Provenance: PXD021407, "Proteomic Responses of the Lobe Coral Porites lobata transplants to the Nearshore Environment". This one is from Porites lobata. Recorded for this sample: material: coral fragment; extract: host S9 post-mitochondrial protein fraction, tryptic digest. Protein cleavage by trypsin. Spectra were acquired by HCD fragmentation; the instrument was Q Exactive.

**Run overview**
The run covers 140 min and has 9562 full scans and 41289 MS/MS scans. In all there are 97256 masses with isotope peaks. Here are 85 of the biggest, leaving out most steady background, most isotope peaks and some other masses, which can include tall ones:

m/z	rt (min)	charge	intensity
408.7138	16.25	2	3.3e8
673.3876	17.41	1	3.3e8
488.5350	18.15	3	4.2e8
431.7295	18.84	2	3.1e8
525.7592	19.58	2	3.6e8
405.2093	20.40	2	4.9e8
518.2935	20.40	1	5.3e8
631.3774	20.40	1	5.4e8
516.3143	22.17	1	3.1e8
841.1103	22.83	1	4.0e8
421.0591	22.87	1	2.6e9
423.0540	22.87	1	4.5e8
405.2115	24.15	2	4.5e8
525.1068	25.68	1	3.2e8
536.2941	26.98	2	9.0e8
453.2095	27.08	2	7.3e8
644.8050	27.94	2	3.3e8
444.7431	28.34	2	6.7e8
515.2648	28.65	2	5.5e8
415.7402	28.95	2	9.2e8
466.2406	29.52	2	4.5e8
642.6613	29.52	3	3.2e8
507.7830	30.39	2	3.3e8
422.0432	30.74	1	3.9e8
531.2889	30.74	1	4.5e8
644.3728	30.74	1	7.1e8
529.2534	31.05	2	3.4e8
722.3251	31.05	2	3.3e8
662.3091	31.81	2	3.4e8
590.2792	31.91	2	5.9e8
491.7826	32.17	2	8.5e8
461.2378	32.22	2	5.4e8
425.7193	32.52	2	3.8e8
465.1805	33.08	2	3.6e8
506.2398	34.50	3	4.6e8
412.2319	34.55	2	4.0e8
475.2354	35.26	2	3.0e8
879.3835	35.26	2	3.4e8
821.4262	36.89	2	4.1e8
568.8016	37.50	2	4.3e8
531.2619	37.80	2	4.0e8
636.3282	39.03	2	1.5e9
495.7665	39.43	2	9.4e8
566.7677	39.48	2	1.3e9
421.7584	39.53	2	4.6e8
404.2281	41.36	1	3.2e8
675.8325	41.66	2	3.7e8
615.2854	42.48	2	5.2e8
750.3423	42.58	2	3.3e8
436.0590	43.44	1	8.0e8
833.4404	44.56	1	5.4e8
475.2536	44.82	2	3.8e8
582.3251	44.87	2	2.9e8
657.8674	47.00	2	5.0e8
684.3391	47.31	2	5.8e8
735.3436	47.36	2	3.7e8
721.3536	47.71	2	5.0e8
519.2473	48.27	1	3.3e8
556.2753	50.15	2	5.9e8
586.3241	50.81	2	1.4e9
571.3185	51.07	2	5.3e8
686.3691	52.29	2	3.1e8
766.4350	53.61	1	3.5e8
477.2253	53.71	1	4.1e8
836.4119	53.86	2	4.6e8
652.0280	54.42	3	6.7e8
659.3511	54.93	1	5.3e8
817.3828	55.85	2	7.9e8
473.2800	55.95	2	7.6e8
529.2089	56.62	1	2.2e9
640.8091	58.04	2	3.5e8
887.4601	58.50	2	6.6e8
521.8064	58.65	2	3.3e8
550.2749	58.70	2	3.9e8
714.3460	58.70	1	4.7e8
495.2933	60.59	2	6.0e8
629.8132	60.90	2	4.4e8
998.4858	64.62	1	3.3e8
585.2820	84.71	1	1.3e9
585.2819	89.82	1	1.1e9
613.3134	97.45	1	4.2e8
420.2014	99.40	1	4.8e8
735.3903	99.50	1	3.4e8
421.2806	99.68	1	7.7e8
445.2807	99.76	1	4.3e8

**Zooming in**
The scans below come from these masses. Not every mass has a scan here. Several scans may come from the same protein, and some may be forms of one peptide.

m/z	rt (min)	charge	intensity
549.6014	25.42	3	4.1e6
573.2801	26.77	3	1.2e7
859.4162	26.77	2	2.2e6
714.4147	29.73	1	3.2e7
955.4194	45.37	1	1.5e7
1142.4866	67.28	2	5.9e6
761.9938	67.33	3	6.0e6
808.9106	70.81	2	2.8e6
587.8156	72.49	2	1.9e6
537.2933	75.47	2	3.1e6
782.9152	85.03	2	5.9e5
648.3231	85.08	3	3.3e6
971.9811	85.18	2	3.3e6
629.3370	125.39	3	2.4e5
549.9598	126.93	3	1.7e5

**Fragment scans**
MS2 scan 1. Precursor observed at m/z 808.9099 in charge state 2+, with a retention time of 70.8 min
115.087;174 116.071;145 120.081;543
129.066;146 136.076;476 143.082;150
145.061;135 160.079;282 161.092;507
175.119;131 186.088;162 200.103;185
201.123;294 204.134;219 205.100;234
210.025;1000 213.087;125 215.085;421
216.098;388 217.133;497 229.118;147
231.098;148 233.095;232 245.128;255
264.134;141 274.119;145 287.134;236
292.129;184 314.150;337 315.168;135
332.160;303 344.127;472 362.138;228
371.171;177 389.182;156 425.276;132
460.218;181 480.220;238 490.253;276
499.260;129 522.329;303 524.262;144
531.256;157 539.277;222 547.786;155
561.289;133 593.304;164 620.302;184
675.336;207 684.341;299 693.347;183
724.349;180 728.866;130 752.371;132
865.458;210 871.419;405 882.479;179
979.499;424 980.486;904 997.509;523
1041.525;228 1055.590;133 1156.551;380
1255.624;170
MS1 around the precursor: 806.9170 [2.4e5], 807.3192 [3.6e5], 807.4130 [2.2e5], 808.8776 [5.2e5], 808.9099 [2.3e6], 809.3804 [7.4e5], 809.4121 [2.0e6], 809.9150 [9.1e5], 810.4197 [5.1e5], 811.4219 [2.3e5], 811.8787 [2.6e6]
Best hit: QYILHNIDPFSGAAA
Est. probability: 0.80
Other candidates: other [0.20]
Source protein: Sulfatase N-terminal domain-containing protein (PLOB_00043417, A0ABN8PGX6), if the peptide is right
Assigned peaks: 161.092 = y2, 620.302 = y7, 292.129 = b2, 882.479 = b7, 997.509 = b8, 499.260 = b8++, 547.786 = b9++, 693.347 = b12++, 728.866 = b13++, 143.082 = y2-H2O, 274.119 = b2-H2O, 752.371 = b6-NH3, 865.458 = b7-NH3, 979.499 = b8-H2O, 980.486 = b8-NH3, 490.253 = b8-H2O++, 539.277 = b9-NH3++, 684.341 = b12-H2O++, 264.134 = a2, 200.103 = internal-GAA, 216.098 = internal-SGA, 287.134 = internal-SGAA, 314.150 = internal-PFS-H2O, 332.160 = internal-PFS, 389.182 = internal-PFSG, 460.218 = internal-PFSGA, 480.220 = internal-HNID, 531.256 = internal-PFSGAA, 120.081 = immonium F, 136.076 = immonium Y

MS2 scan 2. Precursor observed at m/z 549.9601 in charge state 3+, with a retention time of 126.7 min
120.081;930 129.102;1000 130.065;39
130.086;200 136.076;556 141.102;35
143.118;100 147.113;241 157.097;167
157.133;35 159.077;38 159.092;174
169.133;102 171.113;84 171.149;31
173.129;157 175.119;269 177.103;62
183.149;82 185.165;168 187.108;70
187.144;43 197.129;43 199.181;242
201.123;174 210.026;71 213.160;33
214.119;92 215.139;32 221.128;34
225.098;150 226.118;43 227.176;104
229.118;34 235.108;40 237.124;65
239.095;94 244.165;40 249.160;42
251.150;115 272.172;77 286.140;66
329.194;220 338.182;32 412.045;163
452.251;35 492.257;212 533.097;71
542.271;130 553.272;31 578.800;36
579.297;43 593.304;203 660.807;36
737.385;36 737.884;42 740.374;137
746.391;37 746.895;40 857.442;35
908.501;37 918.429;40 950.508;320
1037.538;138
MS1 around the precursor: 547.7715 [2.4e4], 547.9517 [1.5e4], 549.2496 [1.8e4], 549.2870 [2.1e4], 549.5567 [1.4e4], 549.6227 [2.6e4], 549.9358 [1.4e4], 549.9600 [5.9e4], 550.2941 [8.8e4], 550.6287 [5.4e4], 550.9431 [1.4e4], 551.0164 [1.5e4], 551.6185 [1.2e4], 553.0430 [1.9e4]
Best hit: GVGFIHSPLFTYGPR
Est. probability: 0.99
Source protein: Sulfatase N-terminal domain-containing protein (PLOB_00043417, A0ABN8PGX6)
Assigned peaks: 175.119 = y1, 272.172 = y2, 329.194 = y3, 492.257 = y4, 593.304 = y5, 740.374 = y6, 950.508 = y8, 1037.538 = y9, 746.391 = y13++, 157.097 = b2, 214.119 = b3, 908.501 = b9, 737.385 = b14++, 737.884 = y13-NH3++, 129.102 = a2, 225.098 = internal-HS, 251.150 = internal-IH, 338.182 = internal-IHS, 120.081 = immonium F, 136.076 = immonium Y, 746.895 = y13++ isotope

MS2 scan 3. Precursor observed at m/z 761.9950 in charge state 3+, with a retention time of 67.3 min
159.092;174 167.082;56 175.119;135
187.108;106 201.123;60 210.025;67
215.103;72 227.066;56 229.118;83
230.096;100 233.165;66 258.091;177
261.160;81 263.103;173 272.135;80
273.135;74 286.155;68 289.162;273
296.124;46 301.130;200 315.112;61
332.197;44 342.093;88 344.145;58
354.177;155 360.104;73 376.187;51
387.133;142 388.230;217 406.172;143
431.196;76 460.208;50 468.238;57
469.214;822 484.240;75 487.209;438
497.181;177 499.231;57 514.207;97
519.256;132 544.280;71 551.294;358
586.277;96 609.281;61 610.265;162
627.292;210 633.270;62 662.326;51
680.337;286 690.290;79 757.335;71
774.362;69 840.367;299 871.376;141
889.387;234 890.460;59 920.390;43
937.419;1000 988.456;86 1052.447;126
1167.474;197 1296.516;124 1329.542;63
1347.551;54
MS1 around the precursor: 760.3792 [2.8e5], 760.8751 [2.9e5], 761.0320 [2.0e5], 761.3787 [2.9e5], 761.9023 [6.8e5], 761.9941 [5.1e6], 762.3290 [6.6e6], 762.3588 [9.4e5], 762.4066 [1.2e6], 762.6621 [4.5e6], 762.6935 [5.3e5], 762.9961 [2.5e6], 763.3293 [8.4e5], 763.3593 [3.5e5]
Best hit: QAGPC[Carbamidomethyl]LFDVEDDPC[Carbamidomethyl]EYVNR
Est. probability: 0.99
Source protein: Sulfatase N-terminal domain-containing protein (PLOB_00043417, A0ABN8PGX6)
Assigned peaks: 175.119 = y1, 289.162 = y2, 388.230 = y3, 551.294 = y4, 680.337 = y5, 840.367 = y6, 937.419 = y7, 469.214 = y7++, 1052.447 = y8, 1167.474 = y9, 1296.516 = y10, 354.177 = b4, 514.207 = b5, 627.292 = b6, 774.362 = b7, 889.387 = b8, 988.456 = b9, 1347.551 = b12, 272.135 = y2-NH3, 662.326 = y5-H2O, 920.390 = y7-NH3, 460.208 = y7-H2O++, 497.181 = b5-NH3, 609.281 = b6-H2O, 610.265 = b6-NH3, 757.335 = b7-NH3, 871.376 = b8-H2O, 1329.542 = b12-H2O, 187.108 = internal-DV-CO, 201.123 = internal-VE-CO, 215.103 = internal-DV, 229.118 = internal-VE, 230.096 = internal-PC[Carbamidomethyl]-CO, 233.165 = internal-LF-CO, 258.091 = internal-PC[Carbamidomethyl], 261.160 = internal-LF, 263.103 = internal-FD, 315.112 = internal-GPC[Carbamidomethyl], 342.093 = internal-EDD-H2O, 344.145 = internal-DVE, 360.104 = internal-EDD, 376.187 = internal-LFD, 387.133 = internal-PC[Carbamidomethyl]E, 633.270 = internal-PC[Carbamidomethyl]LFD

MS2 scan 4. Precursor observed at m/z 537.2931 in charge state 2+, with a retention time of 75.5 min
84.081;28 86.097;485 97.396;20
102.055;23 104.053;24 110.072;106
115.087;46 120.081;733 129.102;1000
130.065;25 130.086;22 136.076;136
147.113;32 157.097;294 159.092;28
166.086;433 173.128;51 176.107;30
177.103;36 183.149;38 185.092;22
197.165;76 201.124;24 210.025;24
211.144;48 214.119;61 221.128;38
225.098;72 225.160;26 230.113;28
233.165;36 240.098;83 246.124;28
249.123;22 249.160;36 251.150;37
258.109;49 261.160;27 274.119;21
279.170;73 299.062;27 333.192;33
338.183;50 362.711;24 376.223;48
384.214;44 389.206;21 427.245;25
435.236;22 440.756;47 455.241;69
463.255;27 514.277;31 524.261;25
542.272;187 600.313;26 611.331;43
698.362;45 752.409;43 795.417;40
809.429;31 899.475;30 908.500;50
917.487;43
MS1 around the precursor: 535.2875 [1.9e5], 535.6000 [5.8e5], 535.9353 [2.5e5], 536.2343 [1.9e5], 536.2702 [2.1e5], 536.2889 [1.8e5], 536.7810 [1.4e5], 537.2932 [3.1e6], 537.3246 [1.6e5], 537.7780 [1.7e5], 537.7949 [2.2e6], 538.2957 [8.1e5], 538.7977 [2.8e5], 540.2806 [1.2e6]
Relative to scan 2, the neutral mass is about 574.29 Da lighter. Recurring here: that scan's b2, b3 and b9. Shifted by that mass: that scan's y6 to 166.086 (y1 here), y8 to 376.223 (y3 here), y9 to 463.255 (y4 here).
Best hit: GVGFIHSPLF
Est. probability: 0.99
Source protein: Sulfatase N-terminal domain-containing protein (PLOB_00043417, A0ABN8PGX6)
Assigned peaks: 166.086 = y1, 279.170 = y2, 376.223 = y3, 463.255 = y4, 600.313 = y5, 917.487 = y8, 157.097 = b2, 214.119 = b3, 611.331 = b6, 698.362 = b7, 795.417 = b8, 908.500 = b9, 261.160 = y2-H2O, 899.475 = y8-H2O, 389.206 = b8-H2O++, 129.102 = a2, 183.149 = internal-PL-CO, 185.092 = internal-SP, 211.144 = internal-PL, 225.098 = internal-HS, 251.150 = internal-IH, 338.183 = internal-IHS, 435.236 = internal-IHSP, 455.241 = internal-GFIH, 86.097 = immonium L/I, 110.072 = immonium H, 120.081 = immonium F

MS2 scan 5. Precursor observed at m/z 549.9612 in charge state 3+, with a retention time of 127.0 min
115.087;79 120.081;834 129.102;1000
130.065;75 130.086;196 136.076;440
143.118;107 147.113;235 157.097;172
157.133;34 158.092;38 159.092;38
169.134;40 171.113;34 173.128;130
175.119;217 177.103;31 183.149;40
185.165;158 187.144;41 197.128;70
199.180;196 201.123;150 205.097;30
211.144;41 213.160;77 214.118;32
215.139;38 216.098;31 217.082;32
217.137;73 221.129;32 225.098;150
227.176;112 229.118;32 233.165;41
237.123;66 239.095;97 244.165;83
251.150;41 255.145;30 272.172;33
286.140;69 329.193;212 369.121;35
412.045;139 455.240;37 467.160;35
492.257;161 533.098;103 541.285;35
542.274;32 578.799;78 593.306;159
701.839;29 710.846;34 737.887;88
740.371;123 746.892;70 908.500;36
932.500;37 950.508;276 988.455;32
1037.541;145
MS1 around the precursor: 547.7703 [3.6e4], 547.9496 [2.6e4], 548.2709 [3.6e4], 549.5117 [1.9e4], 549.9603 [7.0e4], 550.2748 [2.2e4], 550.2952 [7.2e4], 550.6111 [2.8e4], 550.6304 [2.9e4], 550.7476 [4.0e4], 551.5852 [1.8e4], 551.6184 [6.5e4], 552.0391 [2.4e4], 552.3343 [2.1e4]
The same precursor as scan 2 and at about the same time. Shared peaks include scan 2's y1, y2, y3, y4, y5, y6, y8 and y9.
Best hit: GVGFIHSPLFTYGPR
Est. probability: 0.99
Source protein: Sulfatase N-terminal domain-containing protein (PLOB_00043417, A0ABN8PGX6)
Assigned peaks: 175.119 = y1, 272.172 = y2, 329.193 = y3, 492.257 = y4, 593.306 = y5, 740.371 = y6, 950.508 = y8, 1037.541 = y9, 157.097 = b2, 214.118 = b3, 908.500 = b9, 158.092 = y1-NH3, 255.145 = y2-NH3, 932.500 = y8-H2O, 578.799 = y10-H2O++, 129.102 = a2, 177.103 = internal-GF-CO, 183.149 = internal-PL-CO, 205.097 = internal-GF, 211.144 = internal-PL, 225.098 = internal-HS, 251.150 = internal-IH, 455.240 = internal-GFIH, 120.081 = immonium F, 136.076 = immonium Y

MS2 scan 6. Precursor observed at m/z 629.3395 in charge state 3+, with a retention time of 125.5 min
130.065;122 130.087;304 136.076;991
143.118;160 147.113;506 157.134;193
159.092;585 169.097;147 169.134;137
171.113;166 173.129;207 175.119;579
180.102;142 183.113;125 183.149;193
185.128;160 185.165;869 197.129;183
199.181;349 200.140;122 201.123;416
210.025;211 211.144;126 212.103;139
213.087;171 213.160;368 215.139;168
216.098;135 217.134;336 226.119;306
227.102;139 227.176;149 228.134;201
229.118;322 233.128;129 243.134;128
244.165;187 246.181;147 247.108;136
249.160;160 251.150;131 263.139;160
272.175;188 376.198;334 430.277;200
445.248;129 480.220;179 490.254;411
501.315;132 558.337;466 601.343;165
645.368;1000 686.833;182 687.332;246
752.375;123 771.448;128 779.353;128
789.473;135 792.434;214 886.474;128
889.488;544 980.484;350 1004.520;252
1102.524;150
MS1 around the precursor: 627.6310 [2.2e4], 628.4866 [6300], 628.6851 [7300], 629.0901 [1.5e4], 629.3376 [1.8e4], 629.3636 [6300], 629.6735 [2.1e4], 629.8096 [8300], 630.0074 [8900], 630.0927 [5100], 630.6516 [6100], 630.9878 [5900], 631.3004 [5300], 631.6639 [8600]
Best hit: QYILHNIDPFSGAAAIR
Est. probability: 0.90
Source protein: Sulfatase N-terminal domain-containing protein (PLOB_00043417, A0ABN8PGX6)
Assigned peaks: 175.119 = y1, 430.277 = y4, 501.315 = y5, 558.337 = y6, 645.368 = y7, 792.434 = y8, 889.488 = y9, 445.248 = y9++, 1004.520 = y10, 752.375 = b6-NH3, 376.198 = b6-H2O++, 980.484 = b8-NH3, 490.254 = b8-H2O++, 216.098 = internal-SGA, 480.220 = internal-HNID, 136.076 = immonium Y

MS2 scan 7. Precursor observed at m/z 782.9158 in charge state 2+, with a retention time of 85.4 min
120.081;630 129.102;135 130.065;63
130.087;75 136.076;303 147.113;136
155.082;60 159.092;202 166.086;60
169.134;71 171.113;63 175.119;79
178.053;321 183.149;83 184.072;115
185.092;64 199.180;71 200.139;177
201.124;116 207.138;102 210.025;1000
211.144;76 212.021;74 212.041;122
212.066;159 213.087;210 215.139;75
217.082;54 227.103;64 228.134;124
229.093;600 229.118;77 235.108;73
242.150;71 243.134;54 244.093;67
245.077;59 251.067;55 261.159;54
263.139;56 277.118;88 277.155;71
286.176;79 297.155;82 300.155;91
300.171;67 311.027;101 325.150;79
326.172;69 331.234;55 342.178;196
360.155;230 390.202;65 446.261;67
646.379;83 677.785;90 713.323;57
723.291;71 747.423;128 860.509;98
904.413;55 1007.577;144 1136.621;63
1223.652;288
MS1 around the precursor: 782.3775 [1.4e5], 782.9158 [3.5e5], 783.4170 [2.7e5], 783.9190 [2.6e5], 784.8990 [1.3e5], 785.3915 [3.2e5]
Best hit: NNISEFLTSIDLAK
Est. probability: 0.99
Source protein: SUI1 domain-containing protein (PLOB_00026217, A0ABN8NRZ8)
Assigned peaks: 147.113 = y1, 331.234 = y3, 446.261 = y4, 646.379 = y6, 747.423 = y7, 860.509 = y8, 1007.577 = y9, 1136.621 = y10, 1223.652 = y11, 229.093 = b2, 342.178 = b3, 129.102 = y1-H2O, 130.087 = y1-NH3, 200.139 = y2-H2O, 201.124 = y2-NH3, 212.066 = b2-NH3, 325.150 = b3-NH3, 300.155 = internal-DLA, 390.202 = internal-EFL, 120.081 = immonium F

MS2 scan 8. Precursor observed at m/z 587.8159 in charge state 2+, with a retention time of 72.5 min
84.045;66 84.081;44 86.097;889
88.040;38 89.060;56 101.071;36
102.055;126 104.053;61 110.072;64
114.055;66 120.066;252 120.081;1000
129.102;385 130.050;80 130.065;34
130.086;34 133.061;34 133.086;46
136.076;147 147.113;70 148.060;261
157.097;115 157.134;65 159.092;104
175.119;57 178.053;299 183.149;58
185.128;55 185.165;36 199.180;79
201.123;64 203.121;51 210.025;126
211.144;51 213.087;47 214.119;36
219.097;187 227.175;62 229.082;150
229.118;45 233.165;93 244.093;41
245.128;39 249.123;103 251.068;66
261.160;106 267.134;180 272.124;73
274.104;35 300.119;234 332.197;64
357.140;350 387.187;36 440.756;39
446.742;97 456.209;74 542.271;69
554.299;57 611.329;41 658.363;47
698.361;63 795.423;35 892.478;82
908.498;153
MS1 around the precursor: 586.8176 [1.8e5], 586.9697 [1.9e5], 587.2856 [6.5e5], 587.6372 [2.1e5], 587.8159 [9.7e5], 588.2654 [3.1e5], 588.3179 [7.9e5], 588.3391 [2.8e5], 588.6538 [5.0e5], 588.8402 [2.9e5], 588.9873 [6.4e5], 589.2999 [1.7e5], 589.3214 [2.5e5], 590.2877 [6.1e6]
Compared with scan 4, this peptide measures about 101.05 Da heavier. Shared peaks include that scan's b2, b3, b6, b7 and b9. Moved by the same mass: that scan's y1 to 267.134 (y2 here).
Best hit: GVGFIHSPLFT
Est. probability: 0.99
Source protein: Sulfatase N-terminal domain-containing protein (PLOB_00043417, A0ABN8PGX6)
Assigned peaks: 120.066 = y1, 267.134 = y2, 157.097 = b2, 214.119 = b3, 611.329 = b6, 698.361 = b7, 908.498 = b9, 102.055 = y1-H2O, 249.123 = y2-H2O, 129.102 = a2, 183.149 = internal-PL-CO, 211.144 = internal-PL, 233.165 = internal-FI-CO, 261.160 = internal-FI, 86.097 = immonium L/I, 110.072 = immonium H, 120.081 = immonium F

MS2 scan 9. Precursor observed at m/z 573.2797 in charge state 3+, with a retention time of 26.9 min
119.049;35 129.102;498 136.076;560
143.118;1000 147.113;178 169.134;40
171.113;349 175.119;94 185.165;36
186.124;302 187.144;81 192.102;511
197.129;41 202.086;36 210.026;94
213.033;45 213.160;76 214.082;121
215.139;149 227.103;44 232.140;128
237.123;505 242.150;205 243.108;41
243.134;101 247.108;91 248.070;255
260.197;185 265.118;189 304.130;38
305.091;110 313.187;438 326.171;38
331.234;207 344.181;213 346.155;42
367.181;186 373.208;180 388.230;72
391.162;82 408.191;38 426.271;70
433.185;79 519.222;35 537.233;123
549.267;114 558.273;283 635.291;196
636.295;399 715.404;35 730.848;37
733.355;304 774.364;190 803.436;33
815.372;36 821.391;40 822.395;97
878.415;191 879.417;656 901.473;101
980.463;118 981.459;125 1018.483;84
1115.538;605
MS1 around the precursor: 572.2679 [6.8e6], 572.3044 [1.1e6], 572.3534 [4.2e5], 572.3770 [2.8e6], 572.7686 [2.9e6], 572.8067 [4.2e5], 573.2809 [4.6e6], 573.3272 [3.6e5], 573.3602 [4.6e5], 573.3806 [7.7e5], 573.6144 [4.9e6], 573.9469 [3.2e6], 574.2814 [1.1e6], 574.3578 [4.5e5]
Best hit: AVSC[Carbamidomethyl]GKPPSTPVEC[Carbamidomethyl]TK
Est. probability: 0.99
Source protein: Sulfatase N-terminal domain-containing protein (PLOB_00043417, A0ABN8PGX6)
Assigned peaks: 147.113 = y1, 408.191 = y3, 537.233 = y4, 636.295 = y5, 733.355 = y6, 367.181 = y6++, 1018.483 = y9, 1115.538 = y10, 558.273 = y10++, 730.848 = y13++, 774.364 = y14++, 171.113 = b2, 129.102 = y1-H2O, 391.162 = y3-NH3, 519.222 = y4-H2O, 549.267 = y10-H2O++, 143.118 = a2, 305.091 = internal-SC[Carbamidomethyl]G, 326.171 = internal-PVE, 346.155 = internal-C[Carbamidomethyl]GK, 433.185 = internal-SC[Carbamidomethyl]GK

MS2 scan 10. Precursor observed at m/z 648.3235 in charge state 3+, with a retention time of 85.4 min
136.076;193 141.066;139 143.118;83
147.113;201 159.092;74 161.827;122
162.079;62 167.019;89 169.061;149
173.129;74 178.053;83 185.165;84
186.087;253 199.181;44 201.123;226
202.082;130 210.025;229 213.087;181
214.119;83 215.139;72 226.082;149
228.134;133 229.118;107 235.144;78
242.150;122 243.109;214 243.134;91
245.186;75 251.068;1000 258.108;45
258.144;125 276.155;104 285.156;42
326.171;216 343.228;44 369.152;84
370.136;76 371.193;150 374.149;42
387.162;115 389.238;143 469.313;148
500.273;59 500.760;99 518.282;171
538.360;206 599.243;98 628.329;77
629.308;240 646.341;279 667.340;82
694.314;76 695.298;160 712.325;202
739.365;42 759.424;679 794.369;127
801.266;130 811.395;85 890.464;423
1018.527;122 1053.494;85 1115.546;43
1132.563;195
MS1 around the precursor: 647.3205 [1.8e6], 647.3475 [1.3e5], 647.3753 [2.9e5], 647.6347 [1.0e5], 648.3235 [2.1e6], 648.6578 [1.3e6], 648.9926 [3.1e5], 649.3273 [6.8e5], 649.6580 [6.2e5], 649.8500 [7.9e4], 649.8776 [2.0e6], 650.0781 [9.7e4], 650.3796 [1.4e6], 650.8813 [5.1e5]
Best hit: ANSNPDLVNQMLQELEK
Est. probability: 0.99
Source protein: Sulfatase N-terminal domain-containing protein (PLOB_00043417, A0ABN8PGX6)
Assigned peaks: 147.113 = y1, 276.155 = y2, 389.238 = y3, 518.282 = y4, 646.341 = y5, 759.424 = y6, 890.464 = y7, 1018.527 = y8, 1132.563 = y9, 186.087 = b2, 387.162 = b4, 599.243 = b6, 712.325 = b7, 811.395 = b8, 1053.494 = b10, 258.144 = y2-H2O, 500.273 = y4-H2O, 628.329 = y5-H2O, 629.308 = y5-NH3, 500.760 = y8-H2O++, 1115.546 = y9-NH3, 169.061 = b2-NH3, 369.152 = b4-H2O, 370.136 = b4-NH3, 694.314 = b7-H2O, 695.298 = b7-NH3, 794.369 = b8-NH3, 201.123 = internal-DL-CO, 202.082 = internal-NS, 213.087 = internal-PD, 214.119 = internal-VN, 215.139 = internal-EL-CO, 229.118 = internal-DL, 242.150 = internal-LQ, 243.109 = internal-NQ, 243.134 = internal-EL, 258.108 = internal-QE, 326.171 = internal-PDL, 371.193 = internal-LQE, 374.149 = internal-NQM, 667.340 = internal-PDLVNQ

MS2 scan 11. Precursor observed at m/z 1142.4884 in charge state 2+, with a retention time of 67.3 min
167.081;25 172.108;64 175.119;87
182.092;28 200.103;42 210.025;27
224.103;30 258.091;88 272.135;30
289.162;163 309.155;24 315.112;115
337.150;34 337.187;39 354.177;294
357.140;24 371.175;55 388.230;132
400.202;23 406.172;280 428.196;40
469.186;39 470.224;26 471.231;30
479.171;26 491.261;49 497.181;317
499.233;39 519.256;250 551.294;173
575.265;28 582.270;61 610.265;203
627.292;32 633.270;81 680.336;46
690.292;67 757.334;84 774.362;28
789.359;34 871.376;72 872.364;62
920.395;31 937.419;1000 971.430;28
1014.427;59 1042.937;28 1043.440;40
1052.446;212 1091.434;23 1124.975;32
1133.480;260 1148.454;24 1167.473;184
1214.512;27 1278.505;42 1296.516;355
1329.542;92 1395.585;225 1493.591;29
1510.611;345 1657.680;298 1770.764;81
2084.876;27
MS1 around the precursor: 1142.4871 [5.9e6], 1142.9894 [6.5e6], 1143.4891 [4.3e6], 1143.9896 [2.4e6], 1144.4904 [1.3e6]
The same neutral mass as scan 3, at another charge and at about the same time. Recurring here: scan 3's y2, y3, y4, y5, y7, y8, y9 and y10.
Best hit: QAGPC[Carbamidomethyl]LFDVEDDPC[Carbamidomethyl]EYVNR
Est. probability: 0.99
Source protein: Sulfatase N-terminal domain-containing protein (PLOB_00043417, A0ABN8PGX6)
Assigned peaks: 175.119 = y1, 289.162 = y2, 388.230 = y3, 551.294 = y4, 680.336 = y5, 937.419 = y7, 1052.446 = y8, 1167.473 = y9, 1296.516 = y10, 1395.585 = y11, 1510.611 = y12, 1657.680 = y13, 1770.764 = y14, 1014.427 = y16++, 2084.876 = y17, 1042.937 = y17++, 200.103 = b2, 354.177 = b4, 627.292 = b6, 774.362 = b7, 272.135 = y2-NH3, 920.395 = y7-NH3, 1278.505 = y10-H2O, 1493.591 = y12-NH3, 182.092 = b2-H2O, 337.150 = b4-NH3, 497.181 = b5-NH3, 610.265 = b6-NH3, 757.334 = b7-NH3, 871.376 = b8-H2O, 872.364 = b8-NH3, 971.430 = b9-NH3, 1214.512 = b11-H2O, 1329.542 = b12-H2O, 172.108 = a2, 1133.480 = parent-H2O++, 258.091 = internal-PC[Carbamidomethyl], 315.112 = internal-GPC[Carbamidomethyl], 371.175 = internal-PC[Carbamidomethyl]L, 428.196 = internal-GPC[Carbamidomethyl]L, 633.270 = internal-PC[Carbamidomethyl]LFD, 1043.440 = y17++ isotope

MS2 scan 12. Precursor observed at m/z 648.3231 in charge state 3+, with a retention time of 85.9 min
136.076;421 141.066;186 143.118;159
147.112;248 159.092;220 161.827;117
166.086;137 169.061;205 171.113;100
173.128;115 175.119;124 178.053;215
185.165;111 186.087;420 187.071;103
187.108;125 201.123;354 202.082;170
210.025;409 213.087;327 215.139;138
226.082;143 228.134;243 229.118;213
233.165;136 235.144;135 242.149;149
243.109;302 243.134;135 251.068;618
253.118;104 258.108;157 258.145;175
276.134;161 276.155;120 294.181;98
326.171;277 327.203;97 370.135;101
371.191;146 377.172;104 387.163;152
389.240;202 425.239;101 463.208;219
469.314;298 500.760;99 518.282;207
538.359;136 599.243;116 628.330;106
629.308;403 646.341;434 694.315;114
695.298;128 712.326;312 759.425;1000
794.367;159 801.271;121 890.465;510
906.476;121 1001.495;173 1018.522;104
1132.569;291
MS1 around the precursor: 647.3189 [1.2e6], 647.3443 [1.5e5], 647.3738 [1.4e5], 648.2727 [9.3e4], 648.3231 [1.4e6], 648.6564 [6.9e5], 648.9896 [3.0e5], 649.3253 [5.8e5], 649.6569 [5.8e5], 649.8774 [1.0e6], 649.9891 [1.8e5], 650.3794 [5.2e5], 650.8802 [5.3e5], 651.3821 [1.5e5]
Same precursor as scan 10. Recurring here: that scan's y2, y3, y4, y5, y6, y7, y8 and y9.
Best hit: ANSNPDLVNQMLQELEK
Est. probability: 0.99
Source protein: Sulfatase N-terminal domain-containing protein (PLOB_00043417, A0ABN8PGX6)
Assigned peaks: 147.112 = y1, 276.155 = y2, 389.240 = y3, 518.282 = y4, 646.341 = y5, 759.425 = y6, 890.465 = y7, 1018.522 = y8, 1132.569 = y9, 186.087 = b2, 387.163 = b4, 599.243 = b6, 712.326 = b7, 258.145 = y2-H2O, 628.330 = y5-H2O, 629.308 = y5-NH3, 1001.495 = y8-NH3, 500.760 = y8-H2O++, 169.061 = b2-NH3, 370.135 = b4-NH3, 694.315 = b7-H2O, 695.298 = b7-NH3, 794.367 = b8-NH3, 201.123 = internal-DL-CO, 202.082 = internal-NS, 213.087 = internal-PD, 215.139 = internal-EL-CO, 229.118 = internal-DL, 242.149 = internal-LQ, 243.109 = internal-NQ, 243.134 = internal-EL, 258.108 = internal-QE, 326.171 = internal-PDL, 327.203 = internal-LVN, 371.191 = internal-LQE, 425.239 = internal-PDLV

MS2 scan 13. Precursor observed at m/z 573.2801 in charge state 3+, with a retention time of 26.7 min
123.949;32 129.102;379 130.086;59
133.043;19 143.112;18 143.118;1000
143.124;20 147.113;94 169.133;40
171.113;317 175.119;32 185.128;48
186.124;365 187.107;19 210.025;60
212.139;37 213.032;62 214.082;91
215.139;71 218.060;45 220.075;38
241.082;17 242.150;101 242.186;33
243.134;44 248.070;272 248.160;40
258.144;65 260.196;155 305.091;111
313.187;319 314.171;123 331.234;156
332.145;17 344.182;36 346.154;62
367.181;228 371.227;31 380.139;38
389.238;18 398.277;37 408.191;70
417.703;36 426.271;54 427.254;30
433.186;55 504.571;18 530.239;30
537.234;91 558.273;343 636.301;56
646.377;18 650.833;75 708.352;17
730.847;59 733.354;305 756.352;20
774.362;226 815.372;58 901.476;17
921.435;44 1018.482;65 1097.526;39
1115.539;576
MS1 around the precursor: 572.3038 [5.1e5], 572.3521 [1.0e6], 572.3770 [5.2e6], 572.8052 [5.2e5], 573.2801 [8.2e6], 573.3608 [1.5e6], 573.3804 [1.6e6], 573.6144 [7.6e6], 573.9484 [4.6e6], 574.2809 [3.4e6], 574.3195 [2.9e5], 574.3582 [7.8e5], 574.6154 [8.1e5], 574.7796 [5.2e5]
The same precursor as scan 9 and at about the same time. Shared peaks include that scan's y5, y6, y6++, y9, y10, y10++, y13++ and y14++.
Best hit: AVSC[Carbamidomethyl]GKPPSTPVEC[Carbamidomethyl]TK
Est. probability: 0.99
Source protein: Sulfatase N-terminal domain-containing protein (PLOB_00043417, A0ABN8PGX6)
Assigned peaks: 147.113 = y1, 248.160 = y2, 408.191 = y3, 537.234 = y4, 636.301 = y5, 733.354 = y6, 367.181 = y6++, 417.703 = y7++, 921.435 = y8, 1018.482 = y9, 1115.539 = y10, 558.273 = y10++, 650.833 = y12++, 730.847 = y13++, 774.362 = y14++, 171.113 = b2, 258.144 = b3, 129.102 = y1-H2O, 130.086 = y1-NH3, 1097.526 = y10-H2O, 143.118 = a2, 186.124 = internal-GK, 187.107 = internal-VS, 218.060 = internal-C[Carbamidomethyl]G, 220.075 = internal-SC[Carbamidomethyl]-CO, 248.070 = internal-SC[Carbamidomethyl], 305.091 = internal-SC[Carbamidomethyl]G, 346.154 = internal-C[Carbamidomethyl]GK, 433.186 = internal-SC[Carbamidomethyl]GK, 133.043 = immonium C(cam)

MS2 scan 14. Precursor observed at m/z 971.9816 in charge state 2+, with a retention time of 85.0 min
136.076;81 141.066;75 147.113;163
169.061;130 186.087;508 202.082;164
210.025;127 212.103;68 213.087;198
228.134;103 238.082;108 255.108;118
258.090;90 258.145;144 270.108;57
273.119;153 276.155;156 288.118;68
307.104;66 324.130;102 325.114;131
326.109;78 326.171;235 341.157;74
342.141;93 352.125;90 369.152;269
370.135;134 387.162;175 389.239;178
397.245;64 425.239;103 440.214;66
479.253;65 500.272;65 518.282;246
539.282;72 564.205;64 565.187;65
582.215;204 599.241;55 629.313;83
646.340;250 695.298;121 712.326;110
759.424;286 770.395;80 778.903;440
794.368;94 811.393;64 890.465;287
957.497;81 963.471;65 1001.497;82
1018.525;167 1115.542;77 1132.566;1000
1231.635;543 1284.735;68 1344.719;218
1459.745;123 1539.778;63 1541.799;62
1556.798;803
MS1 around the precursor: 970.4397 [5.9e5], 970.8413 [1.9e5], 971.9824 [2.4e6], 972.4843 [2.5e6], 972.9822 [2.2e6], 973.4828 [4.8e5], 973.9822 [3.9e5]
The same neutral mass as scan 10, in a different charge state and at about the same time. Shared peaks include that scan's y2, y3, y4, y5, y6, y7, y8 and y9.
Best hit: ANSNPDLVNQMLQELEK
Est. probability: 0.99
Source protein: Sulfatase N-terminal domain-containing protein (PLOB_00043417, A0ABN8PGX6)
Assigned peaks: 147.113 = y1, 276.155 = y2, 389.239 = y3, 518.282 = y4, 646.340 = y5, 759.424 = y6, 890.465 = y7, 1018.525 = y8, 1132.566 = y9, 1231.635 = y10, 1344.719 = y11, 1459.745 = y12, 1556.798 = y13, 778.903 = y13++, 186.087 = b2, 273.119 = b3, 387.162 = b4, 599.241 = b6, 712.326 = b7, 811.393 = b8, 258.145 = y2-H2O, 500.272 = y4-H2O, 629.313 = y5-NH3, 1001.497 = y8-NH3, 1115.542 = y9-NH3, 1539.778 = y13-NH3, 770.395 = y13-NH3++, 169.061 = b2-NH3, 255.108 = b3-H2O, 369.152 = b4-H2O, 370.135 = b4-NH3, 582.215 = b6-NH3, 695.298 = b7-NH3, 794.368 = b8-NH3, 963.471 = parent-NH3++, 202.082 = internal-NS, 212.103 = internal-NP, 213.087 = internal-PD, 326.171 = internal-PDL, 425.239 = internal-PDLV, 440.214 = internal-NPDL, 539.282 = internal-PDLVN

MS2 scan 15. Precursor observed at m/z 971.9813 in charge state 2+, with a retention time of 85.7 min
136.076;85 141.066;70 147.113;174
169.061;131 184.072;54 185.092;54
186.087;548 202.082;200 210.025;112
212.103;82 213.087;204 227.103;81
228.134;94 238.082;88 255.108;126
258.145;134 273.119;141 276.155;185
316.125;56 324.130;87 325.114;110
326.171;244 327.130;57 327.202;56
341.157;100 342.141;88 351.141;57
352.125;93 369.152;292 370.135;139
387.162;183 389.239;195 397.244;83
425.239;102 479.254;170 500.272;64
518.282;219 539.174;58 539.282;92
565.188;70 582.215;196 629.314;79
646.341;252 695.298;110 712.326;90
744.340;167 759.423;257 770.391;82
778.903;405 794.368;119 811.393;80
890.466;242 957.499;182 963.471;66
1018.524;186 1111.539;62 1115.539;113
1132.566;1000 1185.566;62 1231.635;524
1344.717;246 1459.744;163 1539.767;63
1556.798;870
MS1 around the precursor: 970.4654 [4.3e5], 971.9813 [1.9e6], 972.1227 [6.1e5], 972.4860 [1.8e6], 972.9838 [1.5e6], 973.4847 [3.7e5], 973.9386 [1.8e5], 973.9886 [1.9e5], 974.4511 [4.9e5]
Same neutral mass as scan 12, at another charge and at about the same time. The peaks in common include that scan's y2, y3, y4, y5, y6, y7, y8 and y9.
Best hit: ANSNPDLVNQMLQELEK
Est. probability: 0.99
Source protein: Sulfatase N-terminal domain-containing protein (PLOB_00043417, A0ABN8PGX6)
Assigned peaks: 147.113 = y1, 276.155 = y2, 389.239 = y3, 518.282 = y4, 646.341 = y5, 759.423 = y6, 890.466 = y7, 1018.524 = y8, 1132.566 = y9, 1231.635 = y10, 1344.717 = y11, 1459.744 = y12, 1556.798 = y13, 778.903 = y13++, 186.087 = b2, 273.119 = b3, 387.162 = b4, 712.326 = b7, 811.393 = b8, 258.145 = y2-H2O, 500.272 = y4-H2O, 629.314 = y5-NH3, 1115.539 = y9-NH3, 1539.767 = y13-NH3, 770.391 = y13-NH3++, 169.061 = b2-NH3, 255.108 = b3-H2O, 369.152 = b4-H2O, 370.135 = b4-NH3, 582.215 = b6-NH3, 695.298 = b7-NH3, 794.368 = b8-NH3, 963.471 = parent-NH3++, 184.072 = internal-NS-H2O, 185.092 = internal-PD-CO, 202.082 = internal-NS, 212.103 = internal-NP, 213.087 = internal-PD, 316.125 = internal-NSN, 326.171 = internal-PDL, 327.130 = internal-NPD, 327.202 = internal-LVN, 425.239 = internal-PDLV, 539.282 = internal-PDLVN

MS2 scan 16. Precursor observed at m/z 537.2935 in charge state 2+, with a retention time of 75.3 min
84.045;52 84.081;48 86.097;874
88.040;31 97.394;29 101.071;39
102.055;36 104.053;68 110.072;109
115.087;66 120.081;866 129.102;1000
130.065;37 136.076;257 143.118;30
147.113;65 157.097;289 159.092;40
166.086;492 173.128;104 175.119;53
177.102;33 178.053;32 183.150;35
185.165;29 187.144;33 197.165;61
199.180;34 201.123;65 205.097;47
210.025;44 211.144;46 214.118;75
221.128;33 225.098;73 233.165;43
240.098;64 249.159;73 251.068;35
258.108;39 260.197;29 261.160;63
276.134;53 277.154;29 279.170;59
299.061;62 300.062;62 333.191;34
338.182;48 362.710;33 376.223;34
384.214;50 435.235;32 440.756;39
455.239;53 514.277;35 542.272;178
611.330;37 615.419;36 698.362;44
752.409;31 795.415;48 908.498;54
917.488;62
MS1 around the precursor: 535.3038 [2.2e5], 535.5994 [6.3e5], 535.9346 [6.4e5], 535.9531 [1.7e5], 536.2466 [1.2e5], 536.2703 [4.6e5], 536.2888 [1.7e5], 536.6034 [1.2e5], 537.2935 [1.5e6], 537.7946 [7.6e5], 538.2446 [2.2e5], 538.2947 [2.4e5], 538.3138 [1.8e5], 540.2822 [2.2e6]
The same precursor as scan 4 and at about the same time. The peaks in common include scan 4's b6, b7, b8, b9, y1, y2, y3 and y8.
Best hit: GVGFIHSPLF
Est. probability: 0.98
Source protein: Sulfatase N-terminal domain-containing protein (PLOB_00043417, A0ABN8PGX6)
Assigned peaks: 166.086 = y1, 279.170 = y2, 376.223 = y3, 917.488 = y8, 157.097 = b2, 214.118 = b3, 611.330 = b6, 698.362 = b7, 795.415 = b8, 908.498 = b9, 261.160 = y2-H2O, 129.102 = a2, 177.102 = internal-GF-CO, 183.150 = internal-PL-CO, 205.097 = internal-GF, 211.144 = internal-PL, 225.098 = internal-HS, 338.182 = internal-IHS, 435.235 = internal-IHSP, 455.239 = internal-GFIH, 86.097 = immonium L/I, 110.072 = immonium H, 120.081 = immonium F

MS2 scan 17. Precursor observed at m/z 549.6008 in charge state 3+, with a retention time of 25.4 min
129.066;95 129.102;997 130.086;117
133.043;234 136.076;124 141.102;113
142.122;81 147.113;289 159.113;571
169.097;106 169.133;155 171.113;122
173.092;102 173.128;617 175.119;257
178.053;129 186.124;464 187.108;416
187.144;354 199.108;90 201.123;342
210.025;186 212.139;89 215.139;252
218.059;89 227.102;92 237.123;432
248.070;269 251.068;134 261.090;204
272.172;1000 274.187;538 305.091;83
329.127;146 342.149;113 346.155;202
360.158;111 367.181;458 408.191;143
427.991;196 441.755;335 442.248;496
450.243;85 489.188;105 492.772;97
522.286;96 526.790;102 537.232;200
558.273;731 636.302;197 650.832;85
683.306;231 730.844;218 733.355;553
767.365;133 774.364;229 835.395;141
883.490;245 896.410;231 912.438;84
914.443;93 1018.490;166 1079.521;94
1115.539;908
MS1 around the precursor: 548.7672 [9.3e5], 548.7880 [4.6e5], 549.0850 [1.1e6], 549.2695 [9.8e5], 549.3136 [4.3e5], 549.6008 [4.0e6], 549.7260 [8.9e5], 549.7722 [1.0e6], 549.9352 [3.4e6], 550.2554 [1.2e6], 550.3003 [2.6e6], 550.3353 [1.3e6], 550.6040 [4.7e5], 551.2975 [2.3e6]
Compared with scan 9, this peptide measures about 71.04 Da lighter. The peaks in common include that scan's y5, y6, y6++, y9, y10, y10++, y13++ and y14++.
Best hit: VSC[Carbamidomethyl]GKPPSTPVEC[Carbamidomethyl]TK
Est. probability: 0.99
Source protein: Sulfatase N-terminal domain-containing protein (PLOB_00043417, A0ABN8PGX6)
Assigned peaks: 147.113 = y1, 408.191 = y3, 537.232 = y4, 636.302 = y5, 733.355 = y6, 367.181 = y6++, 1018.490 = y9, 1115.539 = y10, 558.273 = y10++, 650.832 = y12++, 730.844 = y13++, 774.364 = y14++, 187.108 = b2, 914.443 = b9, 129.102 = y1-H2O, 130.086 = y1-NH3, 169.097 = b2-H2O, 329.127 = b3-H2O, 159.113 = a2, 305.091 = internal-SC[Carbamidomethyl]G, 346.155 = internal-C[Carbamidomethyl]GK, 133.043 = immonium C(cam)

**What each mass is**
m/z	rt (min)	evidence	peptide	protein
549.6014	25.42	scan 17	VSC[Carbamidomethyl]GKPPSTPVEC[Carbamidomethyl]TK	Sulfatase N-terminal domain-containing protein (A0ABN8PGX6)
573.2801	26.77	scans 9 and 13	AVSC[Carbamidomethyl]GKPPSTPVEC[Carbamidomethyl]TK	Sulfatase N-terminal domain-containing protein (A0ABN8PGX6)
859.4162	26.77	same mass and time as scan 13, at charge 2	AVSC[Carbamidomethyl]GKPPSTPVEC[Carbamidomethyl]TK	Sulfatase N-terminal domain-containing protein (A0ABN8PGX6)
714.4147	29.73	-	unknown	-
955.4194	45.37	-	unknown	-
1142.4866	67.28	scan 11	QAGPC[Carbamidomethyl]LFDVEDDPC[Carbamidomethyl]EYVNR	Sulfatase N-terminal domain-containing protein (A0ABN8PGX6)
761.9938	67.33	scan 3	QAGPC[Carbamidomethyl]LFDVEDDPC[Carbamidomethyl]EYVNR	Sulfatase N-terminal domain-containing protein (A0ABN8PGX6)
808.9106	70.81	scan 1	QYILHNIDPFSGAAA (uncertain)	Sulfatase N-terminal domain-containing protein (A0ABN8PGX6), if the peptide is right
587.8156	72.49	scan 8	GVGFIHSPLFT	Sulfatase N-terminal domain-containing protein (A0ABN8PGX6)
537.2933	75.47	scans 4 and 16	GVGFIHSPLF	Sulfatase N-terminal domain-containing protein (A0ABN8PGX6)
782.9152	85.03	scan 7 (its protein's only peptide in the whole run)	NNISEFLTSIDLAK	SUI1 domain-containing protein (A0ABN8NRZ8) (rests on one peptide)
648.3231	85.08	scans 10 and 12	ANSNPDLVNQMLQELEK	Sulfatase N-terminal domain-containing protein (A0ABN8PGX6)
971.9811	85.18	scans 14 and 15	ANSNPDLVNQMLQELEK	Sulfatase N-terminal domain-containing protein (A0ABN8PGX6)
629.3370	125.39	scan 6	QYILHNIDPFSGAAAIR	Sulfatase N-terminal domain-containing protein (A0ABN8PGX6)
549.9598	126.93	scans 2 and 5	GVGFIHSPLFTYGPR	Sulfatase N-terminal domain-containing protein (A0ABN8PGX6)

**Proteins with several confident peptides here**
- Scans 2, 3, 4, 5, 6, 8, 9, 10, 11, 12, 13, 14, 15, 16 and 17: 8 peptides of Sulfatase N-terminal domain-containing protein (PLOB_00043417, A0ABN8PGX6). These scans cover residues 277-291, 338-354 and 393-444 of its 475 residues. Scan 1 may belong here too.